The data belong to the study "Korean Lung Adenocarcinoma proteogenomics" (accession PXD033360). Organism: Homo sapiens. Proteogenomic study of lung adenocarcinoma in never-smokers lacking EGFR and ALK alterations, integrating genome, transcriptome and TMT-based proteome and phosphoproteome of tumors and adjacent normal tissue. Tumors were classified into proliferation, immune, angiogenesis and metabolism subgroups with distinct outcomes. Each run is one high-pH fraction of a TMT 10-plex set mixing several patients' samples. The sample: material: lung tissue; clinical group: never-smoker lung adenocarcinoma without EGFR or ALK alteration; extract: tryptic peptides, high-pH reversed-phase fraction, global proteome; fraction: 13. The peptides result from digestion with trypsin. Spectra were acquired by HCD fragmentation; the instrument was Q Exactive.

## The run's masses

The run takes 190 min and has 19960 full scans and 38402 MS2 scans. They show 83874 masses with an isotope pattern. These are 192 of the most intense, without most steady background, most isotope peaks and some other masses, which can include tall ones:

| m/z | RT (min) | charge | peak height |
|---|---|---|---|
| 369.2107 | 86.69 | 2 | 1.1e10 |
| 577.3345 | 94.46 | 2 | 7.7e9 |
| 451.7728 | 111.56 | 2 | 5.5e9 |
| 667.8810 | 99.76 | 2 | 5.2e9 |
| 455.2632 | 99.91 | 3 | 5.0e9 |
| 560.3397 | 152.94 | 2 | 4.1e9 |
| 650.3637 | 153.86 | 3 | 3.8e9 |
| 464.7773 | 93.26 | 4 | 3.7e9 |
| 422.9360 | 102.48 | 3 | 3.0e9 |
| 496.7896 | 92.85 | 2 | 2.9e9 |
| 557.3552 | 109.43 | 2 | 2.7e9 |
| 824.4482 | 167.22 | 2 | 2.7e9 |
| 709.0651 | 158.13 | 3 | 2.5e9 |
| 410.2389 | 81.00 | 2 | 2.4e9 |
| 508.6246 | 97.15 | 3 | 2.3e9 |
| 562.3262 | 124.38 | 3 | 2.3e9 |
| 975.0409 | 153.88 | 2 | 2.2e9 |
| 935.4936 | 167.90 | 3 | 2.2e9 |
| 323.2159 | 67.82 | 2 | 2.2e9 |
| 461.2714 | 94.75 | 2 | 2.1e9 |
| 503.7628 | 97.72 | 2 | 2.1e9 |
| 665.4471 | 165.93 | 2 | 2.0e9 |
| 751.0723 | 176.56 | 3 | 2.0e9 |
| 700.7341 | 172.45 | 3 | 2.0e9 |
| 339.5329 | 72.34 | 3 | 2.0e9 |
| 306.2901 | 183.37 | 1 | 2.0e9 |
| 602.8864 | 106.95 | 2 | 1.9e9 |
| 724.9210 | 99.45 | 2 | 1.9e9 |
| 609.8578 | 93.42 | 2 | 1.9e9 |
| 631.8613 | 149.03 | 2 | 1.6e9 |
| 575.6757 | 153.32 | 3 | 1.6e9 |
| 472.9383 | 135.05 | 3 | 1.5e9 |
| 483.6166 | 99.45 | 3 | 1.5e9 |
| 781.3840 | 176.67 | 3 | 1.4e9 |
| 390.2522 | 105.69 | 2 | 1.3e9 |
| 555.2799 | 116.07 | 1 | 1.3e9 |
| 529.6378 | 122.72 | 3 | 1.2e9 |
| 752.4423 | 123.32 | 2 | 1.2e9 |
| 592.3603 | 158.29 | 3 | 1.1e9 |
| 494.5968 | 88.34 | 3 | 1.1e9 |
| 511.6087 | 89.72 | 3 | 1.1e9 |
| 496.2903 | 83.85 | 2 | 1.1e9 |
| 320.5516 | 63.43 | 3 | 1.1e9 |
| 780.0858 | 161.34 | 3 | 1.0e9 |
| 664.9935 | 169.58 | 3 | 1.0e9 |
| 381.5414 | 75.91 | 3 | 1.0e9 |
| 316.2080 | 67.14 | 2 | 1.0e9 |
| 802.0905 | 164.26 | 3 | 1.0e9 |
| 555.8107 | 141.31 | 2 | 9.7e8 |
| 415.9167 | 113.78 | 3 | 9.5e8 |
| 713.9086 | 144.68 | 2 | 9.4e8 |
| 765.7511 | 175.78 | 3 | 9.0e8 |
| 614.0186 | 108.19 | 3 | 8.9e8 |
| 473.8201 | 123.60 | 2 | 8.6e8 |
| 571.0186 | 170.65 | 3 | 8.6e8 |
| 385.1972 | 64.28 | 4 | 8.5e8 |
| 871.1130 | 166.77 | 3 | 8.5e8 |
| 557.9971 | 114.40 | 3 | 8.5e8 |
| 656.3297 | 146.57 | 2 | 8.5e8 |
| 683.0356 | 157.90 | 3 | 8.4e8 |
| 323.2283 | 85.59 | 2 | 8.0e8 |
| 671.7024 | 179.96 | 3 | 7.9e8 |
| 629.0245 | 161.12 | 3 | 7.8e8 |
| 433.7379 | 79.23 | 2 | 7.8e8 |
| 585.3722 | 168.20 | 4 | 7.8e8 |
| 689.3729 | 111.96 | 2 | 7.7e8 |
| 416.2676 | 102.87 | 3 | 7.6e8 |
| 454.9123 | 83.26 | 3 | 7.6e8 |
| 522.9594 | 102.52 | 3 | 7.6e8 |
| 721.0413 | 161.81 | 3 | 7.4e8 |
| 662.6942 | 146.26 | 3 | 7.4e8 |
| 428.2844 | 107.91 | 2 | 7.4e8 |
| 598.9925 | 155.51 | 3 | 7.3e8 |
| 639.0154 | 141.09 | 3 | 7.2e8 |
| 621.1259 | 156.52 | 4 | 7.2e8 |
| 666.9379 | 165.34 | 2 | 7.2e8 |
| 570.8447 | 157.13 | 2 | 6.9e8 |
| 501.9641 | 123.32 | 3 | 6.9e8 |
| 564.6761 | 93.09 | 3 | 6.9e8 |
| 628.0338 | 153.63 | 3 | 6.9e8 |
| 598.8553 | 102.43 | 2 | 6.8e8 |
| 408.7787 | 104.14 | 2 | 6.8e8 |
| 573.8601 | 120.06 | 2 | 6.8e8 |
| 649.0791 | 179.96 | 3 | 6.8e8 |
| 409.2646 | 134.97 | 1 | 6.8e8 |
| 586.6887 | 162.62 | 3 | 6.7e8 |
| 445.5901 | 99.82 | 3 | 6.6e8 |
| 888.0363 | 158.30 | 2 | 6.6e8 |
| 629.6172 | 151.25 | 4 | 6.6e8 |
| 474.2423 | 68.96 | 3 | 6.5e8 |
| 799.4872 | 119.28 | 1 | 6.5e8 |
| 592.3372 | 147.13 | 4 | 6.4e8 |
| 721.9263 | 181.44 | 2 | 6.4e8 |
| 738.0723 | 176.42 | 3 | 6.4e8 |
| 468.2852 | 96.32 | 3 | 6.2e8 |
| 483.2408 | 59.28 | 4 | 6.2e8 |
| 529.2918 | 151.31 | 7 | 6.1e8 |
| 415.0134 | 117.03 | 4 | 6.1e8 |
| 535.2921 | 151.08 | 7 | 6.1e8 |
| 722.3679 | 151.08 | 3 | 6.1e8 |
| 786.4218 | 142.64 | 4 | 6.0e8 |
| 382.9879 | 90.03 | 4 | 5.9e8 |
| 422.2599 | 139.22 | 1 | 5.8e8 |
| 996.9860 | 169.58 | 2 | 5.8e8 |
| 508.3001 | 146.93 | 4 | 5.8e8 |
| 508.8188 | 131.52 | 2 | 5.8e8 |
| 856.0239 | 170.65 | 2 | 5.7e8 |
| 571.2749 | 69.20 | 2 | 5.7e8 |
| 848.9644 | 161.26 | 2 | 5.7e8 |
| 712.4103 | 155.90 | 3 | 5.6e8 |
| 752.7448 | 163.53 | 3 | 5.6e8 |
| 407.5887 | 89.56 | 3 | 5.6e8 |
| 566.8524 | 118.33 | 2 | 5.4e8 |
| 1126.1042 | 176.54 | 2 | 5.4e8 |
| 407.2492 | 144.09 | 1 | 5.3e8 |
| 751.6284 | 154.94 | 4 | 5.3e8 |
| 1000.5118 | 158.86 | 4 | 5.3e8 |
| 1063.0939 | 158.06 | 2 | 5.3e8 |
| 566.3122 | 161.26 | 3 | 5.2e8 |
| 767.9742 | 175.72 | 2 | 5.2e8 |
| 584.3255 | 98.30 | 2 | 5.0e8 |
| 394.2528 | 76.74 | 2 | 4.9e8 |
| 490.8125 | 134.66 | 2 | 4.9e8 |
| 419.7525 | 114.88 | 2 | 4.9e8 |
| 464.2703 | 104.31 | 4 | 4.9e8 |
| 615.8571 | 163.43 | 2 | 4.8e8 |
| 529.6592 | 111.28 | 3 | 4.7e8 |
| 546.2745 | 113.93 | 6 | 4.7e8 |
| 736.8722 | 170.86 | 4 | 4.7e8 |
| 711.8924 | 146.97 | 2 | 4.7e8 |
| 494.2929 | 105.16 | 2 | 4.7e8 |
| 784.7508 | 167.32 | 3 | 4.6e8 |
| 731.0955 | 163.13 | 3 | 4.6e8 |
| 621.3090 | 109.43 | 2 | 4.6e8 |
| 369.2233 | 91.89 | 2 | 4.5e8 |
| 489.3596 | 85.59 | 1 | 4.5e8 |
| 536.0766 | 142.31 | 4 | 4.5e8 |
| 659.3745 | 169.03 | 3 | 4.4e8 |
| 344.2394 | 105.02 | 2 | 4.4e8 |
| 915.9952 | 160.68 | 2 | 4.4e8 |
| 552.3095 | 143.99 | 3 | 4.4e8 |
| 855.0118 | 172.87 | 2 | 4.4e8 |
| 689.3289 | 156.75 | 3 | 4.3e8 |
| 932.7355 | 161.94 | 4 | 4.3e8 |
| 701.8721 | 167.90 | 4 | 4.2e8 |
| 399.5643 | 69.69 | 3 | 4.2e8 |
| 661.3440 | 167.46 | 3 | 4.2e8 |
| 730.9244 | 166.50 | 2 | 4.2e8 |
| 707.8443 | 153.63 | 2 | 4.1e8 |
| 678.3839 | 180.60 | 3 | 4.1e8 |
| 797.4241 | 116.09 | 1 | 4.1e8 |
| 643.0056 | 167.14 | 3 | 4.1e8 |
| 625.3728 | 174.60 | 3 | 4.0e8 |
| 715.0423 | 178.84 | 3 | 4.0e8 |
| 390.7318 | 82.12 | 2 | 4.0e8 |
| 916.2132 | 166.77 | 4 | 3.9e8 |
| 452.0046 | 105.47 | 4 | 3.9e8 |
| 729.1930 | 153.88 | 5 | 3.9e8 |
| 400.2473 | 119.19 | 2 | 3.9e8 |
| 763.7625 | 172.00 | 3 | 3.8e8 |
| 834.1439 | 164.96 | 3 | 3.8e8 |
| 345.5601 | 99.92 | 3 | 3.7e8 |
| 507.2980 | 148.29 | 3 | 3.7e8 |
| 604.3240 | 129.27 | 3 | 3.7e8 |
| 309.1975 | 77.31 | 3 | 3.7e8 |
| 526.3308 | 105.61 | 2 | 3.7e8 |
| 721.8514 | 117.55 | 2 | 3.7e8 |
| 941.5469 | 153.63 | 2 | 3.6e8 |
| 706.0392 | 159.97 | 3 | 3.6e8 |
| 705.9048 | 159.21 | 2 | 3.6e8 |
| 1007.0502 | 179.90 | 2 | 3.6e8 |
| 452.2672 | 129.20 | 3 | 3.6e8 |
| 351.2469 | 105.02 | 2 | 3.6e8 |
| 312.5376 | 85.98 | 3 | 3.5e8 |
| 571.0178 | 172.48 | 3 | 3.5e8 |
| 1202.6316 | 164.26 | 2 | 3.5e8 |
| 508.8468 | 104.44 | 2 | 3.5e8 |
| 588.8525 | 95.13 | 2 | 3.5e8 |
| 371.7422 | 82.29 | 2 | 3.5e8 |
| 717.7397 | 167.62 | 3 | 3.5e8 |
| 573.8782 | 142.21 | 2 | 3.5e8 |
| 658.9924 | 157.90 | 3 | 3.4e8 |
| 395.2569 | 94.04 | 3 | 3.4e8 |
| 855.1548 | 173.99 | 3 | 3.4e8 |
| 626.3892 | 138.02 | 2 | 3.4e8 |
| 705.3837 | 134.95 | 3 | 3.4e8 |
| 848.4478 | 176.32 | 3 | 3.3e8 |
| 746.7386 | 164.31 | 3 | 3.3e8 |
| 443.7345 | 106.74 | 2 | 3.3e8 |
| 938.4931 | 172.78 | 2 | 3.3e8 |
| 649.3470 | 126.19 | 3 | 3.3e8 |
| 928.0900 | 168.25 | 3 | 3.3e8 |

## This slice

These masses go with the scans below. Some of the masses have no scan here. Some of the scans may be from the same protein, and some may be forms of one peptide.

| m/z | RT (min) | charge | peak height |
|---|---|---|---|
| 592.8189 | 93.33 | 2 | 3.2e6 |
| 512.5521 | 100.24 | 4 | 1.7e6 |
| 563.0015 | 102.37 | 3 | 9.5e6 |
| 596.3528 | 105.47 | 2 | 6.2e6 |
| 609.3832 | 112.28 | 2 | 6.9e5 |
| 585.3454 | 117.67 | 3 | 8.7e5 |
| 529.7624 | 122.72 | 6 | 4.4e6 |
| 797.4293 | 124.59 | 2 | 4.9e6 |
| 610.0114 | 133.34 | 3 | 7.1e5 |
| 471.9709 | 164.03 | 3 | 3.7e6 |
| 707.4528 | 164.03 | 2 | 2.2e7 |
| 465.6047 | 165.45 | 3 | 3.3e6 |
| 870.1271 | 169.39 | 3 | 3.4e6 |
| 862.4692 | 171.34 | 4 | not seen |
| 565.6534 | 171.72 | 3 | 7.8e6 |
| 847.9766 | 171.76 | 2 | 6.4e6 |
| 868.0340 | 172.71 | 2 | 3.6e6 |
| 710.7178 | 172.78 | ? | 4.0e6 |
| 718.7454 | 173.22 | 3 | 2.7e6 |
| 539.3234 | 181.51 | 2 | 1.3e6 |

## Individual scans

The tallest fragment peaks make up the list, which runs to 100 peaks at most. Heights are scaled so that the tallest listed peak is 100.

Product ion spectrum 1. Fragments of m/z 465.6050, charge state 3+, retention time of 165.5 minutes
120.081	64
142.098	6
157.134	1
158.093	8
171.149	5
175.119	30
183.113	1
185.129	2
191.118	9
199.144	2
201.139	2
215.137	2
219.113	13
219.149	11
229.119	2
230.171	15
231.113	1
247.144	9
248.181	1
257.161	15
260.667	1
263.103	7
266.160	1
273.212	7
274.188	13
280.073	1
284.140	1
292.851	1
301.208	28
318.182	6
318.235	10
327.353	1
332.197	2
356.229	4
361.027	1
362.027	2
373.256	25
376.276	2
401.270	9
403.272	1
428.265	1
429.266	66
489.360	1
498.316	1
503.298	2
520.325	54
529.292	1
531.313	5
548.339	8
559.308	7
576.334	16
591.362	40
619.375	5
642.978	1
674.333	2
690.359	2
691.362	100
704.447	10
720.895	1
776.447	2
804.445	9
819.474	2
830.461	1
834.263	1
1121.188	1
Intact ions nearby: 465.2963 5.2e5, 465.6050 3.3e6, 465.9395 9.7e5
Candidate: (tmt)-AQFDLAFVVR
Certainty: 0.99
Peak labels:
imm(F) 120.081
LA-CO internal 157.134
y1-NH3 158.093
VV-CO internal 171.149
y1 175.119
LA internal 185.129
AF-CO internal 191.118
VV internal 199.144
AF internal 219.113
FV-CO internal 219.149
DL internal 229.119
cleaved tag 230.171
FV internal 247.144
y2-NH3 257.161
y4²⁺ 260.667
FD internal 263.103
a1 273.212
y2 274.188
b1 301.208
AFV internal 318.182
LAF internal 332.197
y3-NH3 356.229
y3 373.256
a2 401.270
b2 429.266
y4-NH3 503.298
y4 520.325
a3 548.339
b3-NH3 559.308
b3 576.334
y5 591.362
b4-NH3 674.333
b4 691.362
y6 704.447
a5 776.447
b5 804.445
y7 819.474

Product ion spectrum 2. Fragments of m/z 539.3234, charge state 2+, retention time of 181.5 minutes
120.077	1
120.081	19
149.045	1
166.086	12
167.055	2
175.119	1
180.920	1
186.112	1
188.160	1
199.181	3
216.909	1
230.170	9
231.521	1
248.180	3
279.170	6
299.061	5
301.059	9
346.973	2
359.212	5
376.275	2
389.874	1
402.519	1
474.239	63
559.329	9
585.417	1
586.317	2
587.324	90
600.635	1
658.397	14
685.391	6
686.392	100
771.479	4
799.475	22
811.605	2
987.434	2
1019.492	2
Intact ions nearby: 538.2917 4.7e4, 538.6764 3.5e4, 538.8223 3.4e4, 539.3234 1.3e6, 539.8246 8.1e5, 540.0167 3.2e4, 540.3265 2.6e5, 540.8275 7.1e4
Candidate: (tmt)-EDLVILF
Certainty: 0.99
Peak labels:
imm(F) 120.081
y1 166.086
cleaved tag 230.170
y2 279.170
b1 359.212
b2 474.239
a3 559.329
b3 587.324
a4 658.397
b4 686.392
a5 771.479
b5 799.475

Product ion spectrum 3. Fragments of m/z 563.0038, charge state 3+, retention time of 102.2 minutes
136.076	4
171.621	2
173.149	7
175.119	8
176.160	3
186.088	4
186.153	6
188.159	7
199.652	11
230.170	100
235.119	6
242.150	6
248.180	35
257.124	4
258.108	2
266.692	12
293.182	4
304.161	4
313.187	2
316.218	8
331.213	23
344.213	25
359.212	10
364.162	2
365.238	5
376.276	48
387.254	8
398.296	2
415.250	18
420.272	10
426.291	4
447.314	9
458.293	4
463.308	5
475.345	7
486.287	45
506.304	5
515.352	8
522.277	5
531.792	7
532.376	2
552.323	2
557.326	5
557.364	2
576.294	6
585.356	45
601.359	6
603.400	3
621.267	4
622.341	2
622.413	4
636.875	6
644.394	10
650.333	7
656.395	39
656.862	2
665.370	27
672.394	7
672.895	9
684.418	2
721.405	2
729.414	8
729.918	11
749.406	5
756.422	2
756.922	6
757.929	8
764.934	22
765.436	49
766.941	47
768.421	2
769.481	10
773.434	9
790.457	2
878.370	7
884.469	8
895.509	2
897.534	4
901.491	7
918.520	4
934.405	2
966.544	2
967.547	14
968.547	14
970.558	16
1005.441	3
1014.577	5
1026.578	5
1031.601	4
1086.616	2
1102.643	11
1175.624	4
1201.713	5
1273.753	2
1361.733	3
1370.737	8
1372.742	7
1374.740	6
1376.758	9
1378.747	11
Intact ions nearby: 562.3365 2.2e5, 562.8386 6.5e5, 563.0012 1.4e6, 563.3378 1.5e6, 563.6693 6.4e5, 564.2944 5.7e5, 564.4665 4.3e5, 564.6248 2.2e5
Candidate: (tmt)-NAAVALQEERK(tmt)
Certainty: 0.99
Peak labels:
cleaved tag 230.170
AAV internal 242.150
y2²⁺ 266.692
ALQ internal 313.187
a1 316.218
y3²⁺ 331.213
b1 344.213
y1 376.276
a2 387.254
b2 415.250
a3 458.293
b3 486.287
y2-NH3 515.352
y2 532.376
precursor-NH3³⁺ 557.326
a4 557.364
b4 585.356
y8²⁺ 601.359
y9²⁺ 636.875
y3-NH3 644.394
b5 656.395
y10²⁺ 672.394
y10²⁺ 13C 672.895
b6 769.481
y4-NH3 773.434
y4 790.457
b7 897.534
y5-NH3 901.491
y5 918.520
y6-NH3 1014.577
b8 1026.578
y6 1031.601
y7 1102.643
y8 1201.713

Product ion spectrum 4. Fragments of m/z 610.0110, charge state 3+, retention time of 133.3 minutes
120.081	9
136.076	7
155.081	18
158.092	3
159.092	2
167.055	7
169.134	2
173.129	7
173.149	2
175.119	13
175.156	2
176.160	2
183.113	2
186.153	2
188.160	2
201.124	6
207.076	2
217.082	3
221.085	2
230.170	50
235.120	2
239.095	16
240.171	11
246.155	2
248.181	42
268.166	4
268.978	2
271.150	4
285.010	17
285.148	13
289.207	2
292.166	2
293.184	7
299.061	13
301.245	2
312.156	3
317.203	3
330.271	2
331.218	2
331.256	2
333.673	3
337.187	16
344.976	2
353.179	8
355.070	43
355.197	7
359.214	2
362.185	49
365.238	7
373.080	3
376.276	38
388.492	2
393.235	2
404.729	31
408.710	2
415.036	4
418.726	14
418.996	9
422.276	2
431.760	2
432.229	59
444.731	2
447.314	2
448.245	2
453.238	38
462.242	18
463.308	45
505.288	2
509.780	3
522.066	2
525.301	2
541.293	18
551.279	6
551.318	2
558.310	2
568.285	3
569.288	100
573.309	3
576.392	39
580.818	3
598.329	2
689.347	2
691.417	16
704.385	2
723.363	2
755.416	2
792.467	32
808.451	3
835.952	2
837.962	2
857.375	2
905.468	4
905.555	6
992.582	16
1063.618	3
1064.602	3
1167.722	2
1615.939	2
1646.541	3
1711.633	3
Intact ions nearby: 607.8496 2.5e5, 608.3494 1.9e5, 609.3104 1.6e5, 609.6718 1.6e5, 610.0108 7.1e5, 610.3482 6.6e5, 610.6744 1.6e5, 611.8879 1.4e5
Candidate: (tmt)-SDHPGISITDLSK(tmt)
Certainty: 0.99
Peak labels:
PG internal 155.081
IS-CO internal 173.129
IS-H2O internal 183.113
IS internal 201.124
TD internal 217.082
cleaved tag 230.170
HP internal 235.120
PGI internal 268.166
b3²⁺ 285.148
a1 289.207
b1 317.203
b4²⁺ 333.673
b5-H2O²⁺ 353.179
PGIS internal 355.197
b5²⁺ 362.185
y1 376.276
b6²⁺ 418.726
b2 432.229
b7-H2O²⁺ 453.238
b7²⁺ 462.242
y2 463.308
b8-H2O²⁺ 509.780
a3 541.293
b3-H2O 551.279
b3 569.288
y3 576.392
y4 691.417
b5 723.363
y5 792.467
b7-H2O 905.468
y6 905.555
y7 992.582

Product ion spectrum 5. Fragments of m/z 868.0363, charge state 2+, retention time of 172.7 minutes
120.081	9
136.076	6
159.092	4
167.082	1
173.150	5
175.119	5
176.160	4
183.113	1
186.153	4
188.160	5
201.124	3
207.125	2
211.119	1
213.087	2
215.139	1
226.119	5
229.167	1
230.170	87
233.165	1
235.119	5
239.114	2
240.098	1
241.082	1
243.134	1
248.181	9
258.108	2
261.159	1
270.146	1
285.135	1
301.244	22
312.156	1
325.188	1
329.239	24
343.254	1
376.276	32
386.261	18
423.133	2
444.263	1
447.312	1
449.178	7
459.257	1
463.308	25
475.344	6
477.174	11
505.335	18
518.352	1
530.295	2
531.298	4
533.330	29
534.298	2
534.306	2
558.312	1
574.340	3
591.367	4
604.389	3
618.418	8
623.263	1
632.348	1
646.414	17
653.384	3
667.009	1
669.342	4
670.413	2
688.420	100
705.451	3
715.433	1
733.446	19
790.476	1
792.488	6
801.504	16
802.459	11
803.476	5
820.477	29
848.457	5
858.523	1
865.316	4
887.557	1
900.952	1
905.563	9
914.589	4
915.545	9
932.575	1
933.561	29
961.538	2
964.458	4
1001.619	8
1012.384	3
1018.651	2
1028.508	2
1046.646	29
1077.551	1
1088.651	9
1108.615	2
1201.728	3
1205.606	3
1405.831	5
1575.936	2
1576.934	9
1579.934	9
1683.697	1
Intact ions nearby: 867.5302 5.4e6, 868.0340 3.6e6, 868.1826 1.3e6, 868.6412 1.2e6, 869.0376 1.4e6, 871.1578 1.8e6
Candidate: (tmt)-VGFLSSLLPQSK(tmt) via the M+1 peak
Certainty: 0.99
Peak labels:
imm(F) 120.081
LS-H2O internal 183.113
LS internal 201.124
PQ internal 226.119
cleaved tag 230.170
FL-CO internal 233.165
FL internal 261.159
a1 301.244
b1 329.239
y1 376.276
b2 386.261
y2 463.308
a3 505.335
b3 533.330
y3-NH3 574.340
y3 591.367
a4 618.418
b4 646.414
y4-H2O 670.413
y4 688.420
a5 705.451
b5-H2O 715.433
b5 733.446
a6 792.488
y5 801.504
b6-H2O 802.459
b6 820.477
precursor-H2O²⁺ 858.523
a7 905.563
y6 914.589
b7-H2O 915.545
b7 933.561
y7 1001.619
a8 1018.651
b8 1046.646
y8 1088.651
y9 1201.728
y11 1405.831

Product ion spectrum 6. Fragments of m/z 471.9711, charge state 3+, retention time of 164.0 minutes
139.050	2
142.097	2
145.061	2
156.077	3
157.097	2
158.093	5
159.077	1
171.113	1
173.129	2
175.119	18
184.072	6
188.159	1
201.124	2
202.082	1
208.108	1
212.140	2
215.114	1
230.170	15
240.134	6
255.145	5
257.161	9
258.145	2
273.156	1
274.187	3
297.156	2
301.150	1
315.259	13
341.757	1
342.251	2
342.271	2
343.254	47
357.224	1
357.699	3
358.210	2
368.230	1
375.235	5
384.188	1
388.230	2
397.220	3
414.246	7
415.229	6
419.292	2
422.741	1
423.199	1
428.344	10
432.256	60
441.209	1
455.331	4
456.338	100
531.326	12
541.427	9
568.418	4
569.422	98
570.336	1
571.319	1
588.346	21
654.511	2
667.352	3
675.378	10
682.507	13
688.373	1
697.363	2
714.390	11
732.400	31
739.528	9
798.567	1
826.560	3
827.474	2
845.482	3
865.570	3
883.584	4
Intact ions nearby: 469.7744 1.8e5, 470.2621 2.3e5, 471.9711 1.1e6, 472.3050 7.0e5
Candidate: (tmt)-LLLLGSGVGTVR
Certainty: 0.99
Peak labels:
GS internal 145.061
GV internal 157.097
y1-NH3 158.093
GT internal 159.077
LG internal 171.113
TV-CO internal 173.129
y1 175.119
GSG-H2O internal 184.072
TV internal 201.124
GSG internal 202.082
cleaved tag 230.170
LGS-H2O internal 240.134
y2-NH3 257.161
LGS internal 258.145
y2 274.187
GSGV internal 301.150
a1 315.259
b1 343.254
y3-H2O 357.224
y8-H2O²⁺ 357.699
y3-NH3 358.210
y3 375.235
y4-H2O 414.246
y4-NH3 415.229
a2 428.344
y4 432.256
b2 456.338
y5 531.326
a3 541.427
b3 569.422
y6-H2O 570.336
y6-NH3 571.319
y6 588.346
a4 654.511
y7 675.378
b4 682.507
y8-H2O 714.390
y8 732.400
b5 739.528
a6 798.567
b6 826.560
y9-H2O 827.474
y9 845.482
b7-H2O 865.570
b7 883.584

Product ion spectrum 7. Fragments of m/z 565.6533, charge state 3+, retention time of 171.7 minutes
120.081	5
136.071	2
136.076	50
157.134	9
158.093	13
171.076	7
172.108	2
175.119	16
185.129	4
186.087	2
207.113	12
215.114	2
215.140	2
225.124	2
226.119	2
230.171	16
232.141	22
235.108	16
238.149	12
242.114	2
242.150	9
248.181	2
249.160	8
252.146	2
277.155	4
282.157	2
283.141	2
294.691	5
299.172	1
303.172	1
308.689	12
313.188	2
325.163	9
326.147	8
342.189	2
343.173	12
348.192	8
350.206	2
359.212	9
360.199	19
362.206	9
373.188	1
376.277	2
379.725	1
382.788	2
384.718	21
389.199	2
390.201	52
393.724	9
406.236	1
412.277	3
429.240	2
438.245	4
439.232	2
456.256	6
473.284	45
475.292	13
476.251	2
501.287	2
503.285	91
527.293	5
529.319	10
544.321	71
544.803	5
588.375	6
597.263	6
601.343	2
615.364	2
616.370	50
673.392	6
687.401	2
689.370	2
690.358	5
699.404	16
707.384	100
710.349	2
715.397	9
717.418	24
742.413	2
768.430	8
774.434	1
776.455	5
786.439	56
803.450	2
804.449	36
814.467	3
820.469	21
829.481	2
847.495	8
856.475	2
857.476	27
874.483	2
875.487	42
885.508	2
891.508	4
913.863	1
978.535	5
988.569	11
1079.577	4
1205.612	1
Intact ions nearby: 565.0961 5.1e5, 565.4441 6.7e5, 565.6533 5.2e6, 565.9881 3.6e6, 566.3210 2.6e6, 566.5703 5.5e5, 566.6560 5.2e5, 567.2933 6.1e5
Candidate: (tmt)-C(cam)LLTSAIYALQGR
Certainty: 0.99
Peak labels:
imm(Y) 136.076
AI-CO internal 157.134
y1-NH3 158.093
y1 175.119
AI internal 185.129
QG internal 186.087
YA-CO internal 207.113
y2-NH3 215.114
LT internal 215.140
cleaved tag 230.171
y2 232.141
YA internal 235.108
LQ internal 242.150
IY-CO internal 249.160
IY internal 277.155
LQG internal 299.172
ALQ internal 313.188
y3-H2O 342.189
y3-NH3 343.173
AIY internal 348.192
y3 360.199
a1 362.206
b1 390.201
y4-NH3 456.256
y4 473.284
a2 475.292
YALQ internal 476.251
b2 503.285
y5-NH3 527.293
y5 544.321
a3 588.375
b3 616.370
y6-NH3 690.358
b4-H2O 699.404
y6 707.384
b4 717.418
a5 776.455
b5-H2O 786.439
y7-NH3 803.450
b5 804.449
y7 820.469
a6 847.495
b6-H2O 857.476
y8-NH3 874.483
b6 875.487
y8 891.508
y9 978.535
b7 988.569
y10 1079.577

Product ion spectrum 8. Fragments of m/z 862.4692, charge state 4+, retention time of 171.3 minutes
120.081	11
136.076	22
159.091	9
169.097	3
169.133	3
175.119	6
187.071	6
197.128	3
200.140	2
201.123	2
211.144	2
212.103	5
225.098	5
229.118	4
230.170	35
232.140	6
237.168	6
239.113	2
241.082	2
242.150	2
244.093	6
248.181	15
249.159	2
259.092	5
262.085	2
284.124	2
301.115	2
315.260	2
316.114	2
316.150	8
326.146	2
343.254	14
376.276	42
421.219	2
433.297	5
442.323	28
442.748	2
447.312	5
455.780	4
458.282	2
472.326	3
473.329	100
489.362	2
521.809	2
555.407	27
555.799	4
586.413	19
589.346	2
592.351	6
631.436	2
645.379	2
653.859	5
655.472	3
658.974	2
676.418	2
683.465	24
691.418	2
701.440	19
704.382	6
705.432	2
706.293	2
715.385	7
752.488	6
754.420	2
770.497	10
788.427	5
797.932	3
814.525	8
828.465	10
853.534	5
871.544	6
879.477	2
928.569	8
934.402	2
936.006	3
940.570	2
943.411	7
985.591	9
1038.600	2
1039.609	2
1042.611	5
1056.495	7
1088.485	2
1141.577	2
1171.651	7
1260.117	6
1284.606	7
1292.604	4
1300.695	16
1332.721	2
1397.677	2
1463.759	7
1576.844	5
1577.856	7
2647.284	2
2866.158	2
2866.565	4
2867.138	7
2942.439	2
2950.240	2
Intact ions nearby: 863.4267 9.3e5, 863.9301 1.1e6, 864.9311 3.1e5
Candidate: (tmt)-LVIQSTGGGEEYLPVSHTC(cam)FNLLDLPK(tmt) via the M+1 peak
Certainty: 0.95
Peak labels:
imm(F) 120.081
imm(Y) 136.076
PV-CO internal 169.133
GE internal 187.071
PV internal 197.128
LD-CO internal 201.123
LP internal 211.144
SH internal 225.098
LD internal 229.118
cleaved tag 230.170
y2²⁺ 237.168
HT internal 239.113
EE-H2O internal 241.082
IQ internal 242.150
GGE internal 244.093
EE internal 259.092
TC(cam) internal 262.085
GGGE internal 301.115
a1 315.260
GEE internal 316.114
SHT internal 326.146
b1 343.254
y1 376.276
PVSH internal 421.219
b2 442.323
y2 473.329
b3 555.407
y3 586.413
a4 655.472
b4 683.465
y4 701.440
b5-H2O 752.488
b5 770.497
y5 814.525
b6-H2O 853.534
b6 871.544
b7 928.569
b8 985.591
b9 1042.611
b10 1171.651
b21²⁺ 1260.117
b11 1300.695
b12 1463.759
b13 1576.844
b13 13C 1577.856

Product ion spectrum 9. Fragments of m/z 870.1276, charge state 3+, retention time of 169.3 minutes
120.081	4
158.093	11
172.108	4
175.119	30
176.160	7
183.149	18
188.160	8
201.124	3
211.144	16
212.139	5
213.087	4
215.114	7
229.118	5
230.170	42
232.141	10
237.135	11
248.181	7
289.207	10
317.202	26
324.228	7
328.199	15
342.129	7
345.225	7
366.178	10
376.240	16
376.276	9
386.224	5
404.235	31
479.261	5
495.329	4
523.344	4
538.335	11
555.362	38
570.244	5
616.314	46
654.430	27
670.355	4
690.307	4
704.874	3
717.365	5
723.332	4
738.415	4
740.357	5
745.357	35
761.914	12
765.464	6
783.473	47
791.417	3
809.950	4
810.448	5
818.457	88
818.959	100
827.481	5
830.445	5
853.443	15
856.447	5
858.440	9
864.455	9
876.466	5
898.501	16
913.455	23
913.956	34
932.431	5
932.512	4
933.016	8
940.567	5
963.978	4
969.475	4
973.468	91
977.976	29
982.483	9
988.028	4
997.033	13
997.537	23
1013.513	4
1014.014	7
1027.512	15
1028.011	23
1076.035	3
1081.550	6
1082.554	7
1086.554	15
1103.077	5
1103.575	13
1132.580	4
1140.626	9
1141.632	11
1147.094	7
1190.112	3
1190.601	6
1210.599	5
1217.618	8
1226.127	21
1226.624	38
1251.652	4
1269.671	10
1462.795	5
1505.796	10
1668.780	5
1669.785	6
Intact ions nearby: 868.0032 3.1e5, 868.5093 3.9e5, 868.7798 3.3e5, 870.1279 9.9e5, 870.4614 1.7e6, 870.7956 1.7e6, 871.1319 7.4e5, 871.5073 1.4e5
Candidate: (tmt)-SSPDEIDLPRELEDEVPILGR
Certainty: 0.99
Peak labels:
y1-NH3 158.093
y1 175.119
LP-CO internal 183.149
ID-CO internal 201.124
LP internal 211.144
PD internal 213.087
y2-NH3 215.114
ID internal 229.118
cleaved tag 230.170
y2 232.141
a1 289.207
b1 317.202
PIL internal 324.228
y3-NH3 328.199
PDE internal 342.129
y3 345.225
a2 376.240
b2-H2O 386.224
b2 404.235
y5-NH3 538.335
y5 555.362
PDEID internal 570.244
b4 616.314
y6 654.430
b10²⁺ 670.355
y12-NH3²⁺ 704.874
a5 717.365
PRELED internal 740.357
b5 745.357
y13²⁺ 761.914
y7-H2O 765.464
y7 783.473
b12²⁺ 791.417
y14-NH3²⁺ 809.950
y14-NH3²⁺ 13C 810.448
y14²⁺ 818.457
y14²⁺ 13C 818.959
a6 830.445
b6 858.440
precursor-NH3³⁺ 864.455
y8 898.501
b14²⁺ 913.455
b14²⁺ 13C 913.956
y16²⁺ 932.512
y16²⁺ 13C 933.016
b7 973.468
b15²⁺ 977.976
y17-H2O²⁺ 988.028
y17²⁺ 997.033
y17²⁺ 13C 997.537
b16²⁺ 1027.512
b16²⁺ 13C 1028.011
b17²⁺ 1076.035
b8 1086.554
y19²⁺ 1103.077
y19²⁺ 13C 1103.575
b18²⁺ 1132.580
y10 1140.626
y10 13C 1141.632
y11-H2O 1251.652
y11 1269.671
y13-NH3 1505.796

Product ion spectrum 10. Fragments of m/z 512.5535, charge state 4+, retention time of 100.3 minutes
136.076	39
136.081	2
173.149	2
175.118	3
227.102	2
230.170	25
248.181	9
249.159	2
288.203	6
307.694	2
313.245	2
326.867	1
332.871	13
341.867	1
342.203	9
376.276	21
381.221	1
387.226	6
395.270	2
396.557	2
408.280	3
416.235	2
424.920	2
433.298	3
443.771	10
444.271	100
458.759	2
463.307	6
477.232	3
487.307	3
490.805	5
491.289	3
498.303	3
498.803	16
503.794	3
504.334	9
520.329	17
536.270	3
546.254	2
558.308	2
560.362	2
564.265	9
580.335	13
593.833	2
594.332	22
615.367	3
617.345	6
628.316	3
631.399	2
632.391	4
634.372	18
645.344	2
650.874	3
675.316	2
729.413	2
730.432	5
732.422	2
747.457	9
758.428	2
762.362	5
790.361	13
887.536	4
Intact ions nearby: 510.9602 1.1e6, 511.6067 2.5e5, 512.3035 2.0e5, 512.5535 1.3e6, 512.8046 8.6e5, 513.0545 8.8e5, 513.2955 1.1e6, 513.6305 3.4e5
Candidate: (tmt)-K(tmt)QGDHYILNGSK(tmt)
Certainty: 0.99
Peak labels:
imm(Y) 136.076
cleaved tag 230.170
b5³⁺ 342.203
y1 376.276
b6³⁺ 396.557
b4²⁺ 444.271
y2 463.307
b5-H2O²⁺ 503.794
y3 520.329
b6²⁺ 594.332
y4-NH3 617.345
y4 634.372
b7²⁺ 650.874
y5-NH3 730.432
y5 747.457
b4 887.536

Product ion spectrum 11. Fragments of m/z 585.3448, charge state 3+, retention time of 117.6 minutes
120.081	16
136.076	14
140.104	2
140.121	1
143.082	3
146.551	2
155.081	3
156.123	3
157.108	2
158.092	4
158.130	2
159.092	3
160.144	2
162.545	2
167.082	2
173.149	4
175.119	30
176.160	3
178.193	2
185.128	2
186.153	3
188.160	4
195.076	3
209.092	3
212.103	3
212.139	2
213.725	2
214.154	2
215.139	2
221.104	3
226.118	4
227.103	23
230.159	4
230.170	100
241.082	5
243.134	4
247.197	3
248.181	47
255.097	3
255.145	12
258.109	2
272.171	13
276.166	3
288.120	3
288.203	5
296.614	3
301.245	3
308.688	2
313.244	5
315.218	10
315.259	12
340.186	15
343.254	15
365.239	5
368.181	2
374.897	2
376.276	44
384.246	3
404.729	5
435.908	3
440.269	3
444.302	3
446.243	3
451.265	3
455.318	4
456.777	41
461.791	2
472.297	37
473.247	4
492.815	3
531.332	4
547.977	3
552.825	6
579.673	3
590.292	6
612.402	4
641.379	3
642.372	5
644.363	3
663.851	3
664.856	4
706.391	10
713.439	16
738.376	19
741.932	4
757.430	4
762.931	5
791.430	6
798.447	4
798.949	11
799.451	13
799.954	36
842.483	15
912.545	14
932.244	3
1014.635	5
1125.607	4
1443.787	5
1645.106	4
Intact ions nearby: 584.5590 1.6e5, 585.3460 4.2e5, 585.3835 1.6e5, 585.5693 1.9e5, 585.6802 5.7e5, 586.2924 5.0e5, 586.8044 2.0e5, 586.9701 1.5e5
Candidate: (tmt)-LELQEGPEK(tmt)PR
Certainty: 0.99
Peak labels:
y1-H2O 157.108
y1-NH3 158.092
y1 175.119
cleaved tag 230.170
y2-NH3 255.145
y2 272.171
y3²⁺ 315.218
a1 315.259
b1 343.254
a2 444.302
y6²⁺ 456.777
b2 472.297
precursor-NH3³⁺ 579.673
y3-NH3 612.402
GPEK(tmt) internal 641.379
y10²⁺ 706.391
b4 713.439
b9²⁺ 741.932
b5 842.483
y6 912.545
b8 1125.607

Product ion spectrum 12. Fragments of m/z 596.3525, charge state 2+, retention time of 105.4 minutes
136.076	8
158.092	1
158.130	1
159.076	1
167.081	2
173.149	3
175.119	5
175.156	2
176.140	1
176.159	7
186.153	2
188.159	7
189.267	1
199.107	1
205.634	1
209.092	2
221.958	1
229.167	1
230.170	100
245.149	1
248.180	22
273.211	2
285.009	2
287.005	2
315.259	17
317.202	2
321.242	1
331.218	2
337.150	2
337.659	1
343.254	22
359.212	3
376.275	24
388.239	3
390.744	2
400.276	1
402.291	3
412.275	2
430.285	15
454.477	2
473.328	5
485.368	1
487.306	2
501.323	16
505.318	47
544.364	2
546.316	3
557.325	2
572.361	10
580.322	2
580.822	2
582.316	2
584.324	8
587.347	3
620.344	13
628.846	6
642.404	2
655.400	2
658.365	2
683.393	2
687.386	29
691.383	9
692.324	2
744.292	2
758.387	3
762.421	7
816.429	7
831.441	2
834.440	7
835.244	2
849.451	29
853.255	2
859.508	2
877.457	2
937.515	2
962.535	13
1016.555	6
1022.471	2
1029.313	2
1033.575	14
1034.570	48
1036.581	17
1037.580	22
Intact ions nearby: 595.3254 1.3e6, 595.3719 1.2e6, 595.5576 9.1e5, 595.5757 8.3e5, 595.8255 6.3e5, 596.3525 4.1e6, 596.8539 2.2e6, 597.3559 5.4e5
Candidate: (tmt)-LSAADEK(tmt)
Certainty: 0.99
Peak labels:
SA internal 159.076
cleaved tag 230.170
a1 315.259
b1 343.254
y1 376.275
a2 402.291
b2-H2O 412.275
b2 430.285
a3 473.328
y2-H2O 487.306
b3 501.323
y2 505.318
a4 544.364
b4 572.361
precursor-H2O²⁺ 587.347
y3 620.344
b5 687.386
y4 691.383
y5 762.421
b6 816.429
y6-H2O 831.441
y6 849.451

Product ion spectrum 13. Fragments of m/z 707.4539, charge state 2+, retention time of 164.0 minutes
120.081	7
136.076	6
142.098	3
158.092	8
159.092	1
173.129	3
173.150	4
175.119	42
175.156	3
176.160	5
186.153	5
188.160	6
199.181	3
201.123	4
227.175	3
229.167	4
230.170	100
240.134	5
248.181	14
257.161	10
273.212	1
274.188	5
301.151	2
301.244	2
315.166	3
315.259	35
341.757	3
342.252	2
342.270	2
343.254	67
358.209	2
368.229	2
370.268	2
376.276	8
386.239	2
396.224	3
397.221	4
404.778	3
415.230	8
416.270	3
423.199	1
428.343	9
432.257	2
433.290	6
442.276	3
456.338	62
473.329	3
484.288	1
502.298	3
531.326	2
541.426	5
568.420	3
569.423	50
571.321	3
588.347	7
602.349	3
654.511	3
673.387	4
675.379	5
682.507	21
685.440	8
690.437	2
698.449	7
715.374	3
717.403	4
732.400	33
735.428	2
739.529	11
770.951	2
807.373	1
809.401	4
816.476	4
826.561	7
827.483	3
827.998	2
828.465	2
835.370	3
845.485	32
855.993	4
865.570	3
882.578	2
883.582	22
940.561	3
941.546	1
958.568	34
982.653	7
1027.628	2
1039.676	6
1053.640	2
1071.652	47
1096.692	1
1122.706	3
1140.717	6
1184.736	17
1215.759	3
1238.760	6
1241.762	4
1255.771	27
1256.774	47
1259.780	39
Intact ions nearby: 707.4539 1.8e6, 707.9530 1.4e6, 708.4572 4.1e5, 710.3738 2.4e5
Same neutral mass as scan 6, in a different charge state and at about the same time. Shared peaks include scan 6's y1, y2, y4, y5, y6, y7, y8 and y9.
Candidate: (tmt)-LLLLGSGVGTVR
Certainty: 0.99
Peak labels:
y1-NH3 158.092
TV-CO internal 173.129
y1 175.119
LL-CO internal 199.181
TV internal 201.123
LL internal 227.175
cleaved tag 230.170
y2-NH3 257.161
y2 274.188
GSGV internal 301.151
LGSG internal 315.166
a1 315.259
b1 343.254
y3-NH3 358.209
y4-NH3 415.230
a2 428.343
y4 432.257
b2 456.338
y5 531.326
a3 541.426
b3 569.423
y6-NH3 571.321
y6 588.347
a4 654.511
y7 675.379
b4 682.507
precursor-H2O²⁺ 698.449
y8-NH3 715.374
y8 732.400
b5 739.529
b6 826.561
y9-NH3 828.465
y9 845.485
b7-H2O 865.570
b7 883.582
y10-H2O 940.561
y10-NH3 941.546
y10 958.568
b8 982.653
b9 1039.676
y11-H2O 1053.640
y11 1071.652
b10-H2O 1122.706
b10 1140.717

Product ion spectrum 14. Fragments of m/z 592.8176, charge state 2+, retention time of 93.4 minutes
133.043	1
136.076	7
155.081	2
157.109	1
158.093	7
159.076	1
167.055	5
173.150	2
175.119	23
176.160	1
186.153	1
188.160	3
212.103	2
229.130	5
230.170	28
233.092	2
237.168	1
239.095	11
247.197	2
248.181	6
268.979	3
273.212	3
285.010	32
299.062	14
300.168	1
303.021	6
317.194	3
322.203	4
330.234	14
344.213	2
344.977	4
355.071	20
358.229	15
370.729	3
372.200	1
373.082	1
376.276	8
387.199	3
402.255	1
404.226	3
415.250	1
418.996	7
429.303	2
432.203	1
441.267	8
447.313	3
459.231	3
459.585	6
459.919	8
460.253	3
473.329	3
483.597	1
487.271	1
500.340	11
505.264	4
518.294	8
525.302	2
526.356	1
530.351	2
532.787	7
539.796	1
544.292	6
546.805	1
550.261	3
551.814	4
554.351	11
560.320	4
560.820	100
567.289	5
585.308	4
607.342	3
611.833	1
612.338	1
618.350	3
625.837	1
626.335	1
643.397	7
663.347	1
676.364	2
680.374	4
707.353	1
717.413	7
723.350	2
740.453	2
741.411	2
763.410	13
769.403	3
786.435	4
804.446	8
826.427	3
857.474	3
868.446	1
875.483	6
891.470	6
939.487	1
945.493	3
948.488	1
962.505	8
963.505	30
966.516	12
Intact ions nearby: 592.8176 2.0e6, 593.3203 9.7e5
Candidate: (tmt)-QM(ox)IYSAAR
Certainty: 0.99
Peak labels:
imm(Y) 136.076
y1-H2O 157.109
y1-NH3 158.093
y1 175.119
y2-NH3 229.130
cleaved tag 230.170
y3-NH3 300.168
y3 317.194
a1 330.234
b1 358.229
y4-NH3 387.199
y4 404.226
b2-CH4SO 441.267
b2 505.264
y5-NH3 550.261
b3-CH4SO 554.351
precursor-CH4SO²⁺ 560.820
y5 567.289
b3 618.350
y6-NH3 663.347
y6 680.374
b4-CH4SO 717.413
y7-CH4SO 763.410
b5-CH4SO 804.446
b5 868.446
b6-CH4SO 875.483
b6 939.487

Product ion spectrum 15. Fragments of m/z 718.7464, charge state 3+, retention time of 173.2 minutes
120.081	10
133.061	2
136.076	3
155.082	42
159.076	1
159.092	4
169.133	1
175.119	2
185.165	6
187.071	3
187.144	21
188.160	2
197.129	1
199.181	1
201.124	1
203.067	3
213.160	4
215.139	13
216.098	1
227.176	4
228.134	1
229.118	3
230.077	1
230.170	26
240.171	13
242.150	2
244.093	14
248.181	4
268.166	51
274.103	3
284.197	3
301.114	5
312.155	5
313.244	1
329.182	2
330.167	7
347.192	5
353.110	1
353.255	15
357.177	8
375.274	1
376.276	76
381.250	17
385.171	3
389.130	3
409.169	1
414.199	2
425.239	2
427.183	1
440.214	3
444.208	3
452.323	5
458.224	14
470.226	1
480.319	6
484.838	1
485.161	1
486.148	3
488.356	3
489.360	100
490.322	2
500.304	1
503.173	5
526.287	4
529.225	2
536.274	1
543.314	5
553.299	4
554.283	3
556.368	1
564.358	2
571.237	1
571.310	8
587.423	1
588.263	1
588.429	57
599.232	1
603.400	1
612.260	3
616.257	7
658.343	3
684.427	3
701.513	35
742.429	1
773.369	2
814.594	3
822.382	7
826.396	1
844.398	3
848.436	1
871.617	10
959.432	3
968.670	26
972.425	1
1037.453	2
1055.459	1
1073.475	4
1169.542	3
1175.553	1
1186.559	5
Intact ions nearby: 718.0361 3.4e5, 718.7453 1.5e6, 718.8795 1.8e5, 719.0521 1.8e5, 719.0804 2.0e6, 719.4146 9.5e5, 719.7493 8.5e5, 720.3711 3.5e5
Candidate: TLDQISDADNIPGLLVLK(tmt)
Certainty: 0.99
Peak labels:
PG internal 155.082
DA-CO internal 159.076
LV-CO internal 185.165
DA internal 187.071
a2 187.144
b2-H2O 197.129
LL-CO internal 199.181
IS internal 201.124
SD internal 203.067
LV internal 213.160
b2 215.139
DQ-CO internal 216.098
LL internal 227.176
NI internal 228.134
LD internal 229.118
DN internal 230.077
cleaved tag 230.170
QI internal 242.150
DQ internal 244.093
IPG internal 268.166
SDA internal 274.103
GLL internal 284.197
ADN internal 301.114
b3-H2O 312.155
QIS internal 329.182
b3 330.167
LDQ internal 357.177
y1 376.276
IPGL internal 381.250
SDAD internal 389.130
ADNI internal 414.199
b4-H2O 440.214
DQIS internal 444.208
b4 458.224
PGLLV internal 480.319
y7²⁺ 484.838
y2 489.360
a5 543.314
b5-H2O 553.299
b5-NH3 554.283
b5 571.310
y3 588.429
b6 658.343
y4 701.513
b7 773.369
y5 814.594
b8-H2O 826.396
b8 844.398
y6 871.617
b9 959.432
y7 968.670
b10-H2O 1055.459
b10 1073.475
b11-NH3 1169.542
b11 1186.559

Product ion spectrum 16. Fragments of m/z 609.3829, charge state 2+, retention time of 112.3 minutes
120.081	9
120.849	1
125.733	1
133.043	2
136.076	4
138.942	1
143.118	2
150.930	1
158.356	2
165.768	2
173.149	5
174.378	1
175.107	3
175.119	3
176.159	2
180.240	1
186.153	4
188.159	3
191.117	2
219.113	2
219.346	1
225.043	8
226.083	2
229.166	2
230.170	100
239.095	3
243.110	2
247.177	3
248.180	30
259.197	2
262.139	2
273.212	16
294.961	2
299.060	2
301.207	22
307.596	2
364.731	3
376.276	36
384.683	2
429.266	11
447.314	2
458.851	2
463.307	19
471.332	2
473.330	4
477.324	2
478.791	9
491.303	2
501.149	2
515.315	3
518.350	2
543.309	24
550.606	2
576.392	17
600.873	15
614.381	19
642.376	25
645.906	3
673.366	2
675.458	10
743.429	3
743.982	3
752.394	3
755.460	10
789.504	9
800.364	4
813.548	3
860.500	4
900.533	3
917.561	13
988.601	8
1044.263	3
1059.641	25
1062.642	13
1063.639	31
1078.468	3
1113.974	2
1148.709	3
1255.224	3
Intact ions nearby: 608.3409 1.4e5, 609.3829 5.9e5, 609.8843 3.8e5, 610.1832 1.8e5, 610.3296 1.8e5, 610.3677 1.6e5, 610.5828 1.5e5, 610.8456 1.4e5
Candidate: (tmt)-AQNVLSK(tmt)
Certainty: 0.99
Peak labels:
cleaved tag 230.170
a1 273.212
b1 301.207
y1 376.276
b2 429.266
y2 463.307
a3 515.315
b3 543.309
y3 576.392
precursor-NH3²⁺ 600.873
a4 614.381
b4 642.376
y4 675.458
b5 755.460
y5 789.504
y6-NH3 900.533
y6 917.561

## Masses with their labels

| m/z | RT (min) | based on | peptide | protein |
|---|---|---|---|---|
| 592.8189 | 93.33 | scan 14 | (tmt)-QM(ox)IYSAAR | PRRC1 |
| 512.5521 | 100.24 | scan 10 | (tmt)-K(tmt)QGDHYILNGSK(tmt) | ACAD8 |
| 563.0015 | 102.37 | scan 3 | (tmt)-NAAVALQEERK(tmt) | ACAD8 |
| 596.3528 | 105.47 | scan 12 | (tmt)-LSAADEK(tmt) | MIA3 |
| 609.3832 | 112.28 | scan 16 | (tmt)-AQNVLSK(tmt) | SSRP1 |
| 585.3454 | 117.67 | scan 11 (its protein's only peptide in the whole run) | (tmt)-LELQEGPEK(tmt)PR | DOK2 (rests on one peptide) |
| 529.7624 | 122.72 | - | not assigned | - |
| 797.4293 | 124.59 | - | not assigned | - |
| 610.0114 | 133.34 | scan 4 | (tmt)-SDHPGISITDLSK(tmt) | SSRP1 |
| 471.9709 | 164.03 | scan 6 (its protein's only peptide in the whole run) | (tmt)-LLLLGSGVGTVR | WDR91 (rests on one peptide) |
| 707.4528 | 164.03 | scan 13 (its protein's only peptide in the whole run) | (tmt)-LLLLGSGVGTVR | WDR91 (rests on one peptide) |
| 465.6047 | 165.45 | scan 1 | (tmt)-AQFDLAFVVR | PLOD1 |
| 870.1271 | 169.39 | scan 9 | (tmt)-SSPDEIDLPRELEDEVPILGR | MIA3 |
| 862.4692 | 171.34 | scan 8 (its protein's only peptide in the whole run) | (tmt)-LVIQSTGGGEEYLPVSHTC(cam)FNLLDLPK(tmt) via the M+1 peak | HERC4 (rests on one peptide) |
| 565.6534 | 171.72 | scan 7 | (tmt)-C(cam)LLTSAIYALQGR | SKIC3 |
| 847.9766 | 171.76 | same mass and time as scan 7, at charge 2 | (tmt)-C(cam)LLTSAIYALQGR | SKIC3 |
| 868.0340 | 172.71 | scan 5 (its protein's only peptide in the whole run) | (tmt)-VGFLSSLLPQSK(tmt) via the M+1 peak | WDR91 (rests on one peptide) |
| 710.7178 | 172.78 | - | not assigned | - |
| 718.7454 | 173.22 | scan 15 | TLDQISDADNIPGLLVLK(tmt) | SKIC3 |
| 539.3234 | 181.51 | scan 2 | (tmt)-EDLVILF | PLOD1 |

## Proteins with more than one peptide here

- Scans 1 and 2: 2 peptides of Procollagen-lysine,2-oxoglutarate 5-dioxygenase 1 (PLOD1, Q02809). These scans cover residues 92-98 and 635-644 of its 727 residues.
- Scans 3 and 10: 2 peptides of Isobutyryl-CoA dehydrogenase, mitochondrial (ACAD8, Q9UKU7). These scans cover residues 178-189 and 335-345 of its 415 residues.
- Scans 4 and 16: 2 peptides of FACT complex subunit SSRP1 (SSRP1, Q08945). These scans cover residues 182-188 and 567-579 of its 709 residues.
- Scans 5, 6 and 13: 2 peptides of WD repeat-containing protein 91 (WDR91, A4D1P6). These scans cover residues 259-270 and 465-476 of its 747 residues.
- Scans 7 and 15: 2 peptides of Superkiller complex protein 3 (SKIC3, Q6PGP7). These scans cover residues 375-392 and 1162-1174 of its 1564 residues.
- Scans 9 and 12: 2 peptides of Transport and Golgi organization protein 1 homolog (MIA3, Q5JRA6). These scans cover residues 633-653 and 1552-1558 of its 1907 residues.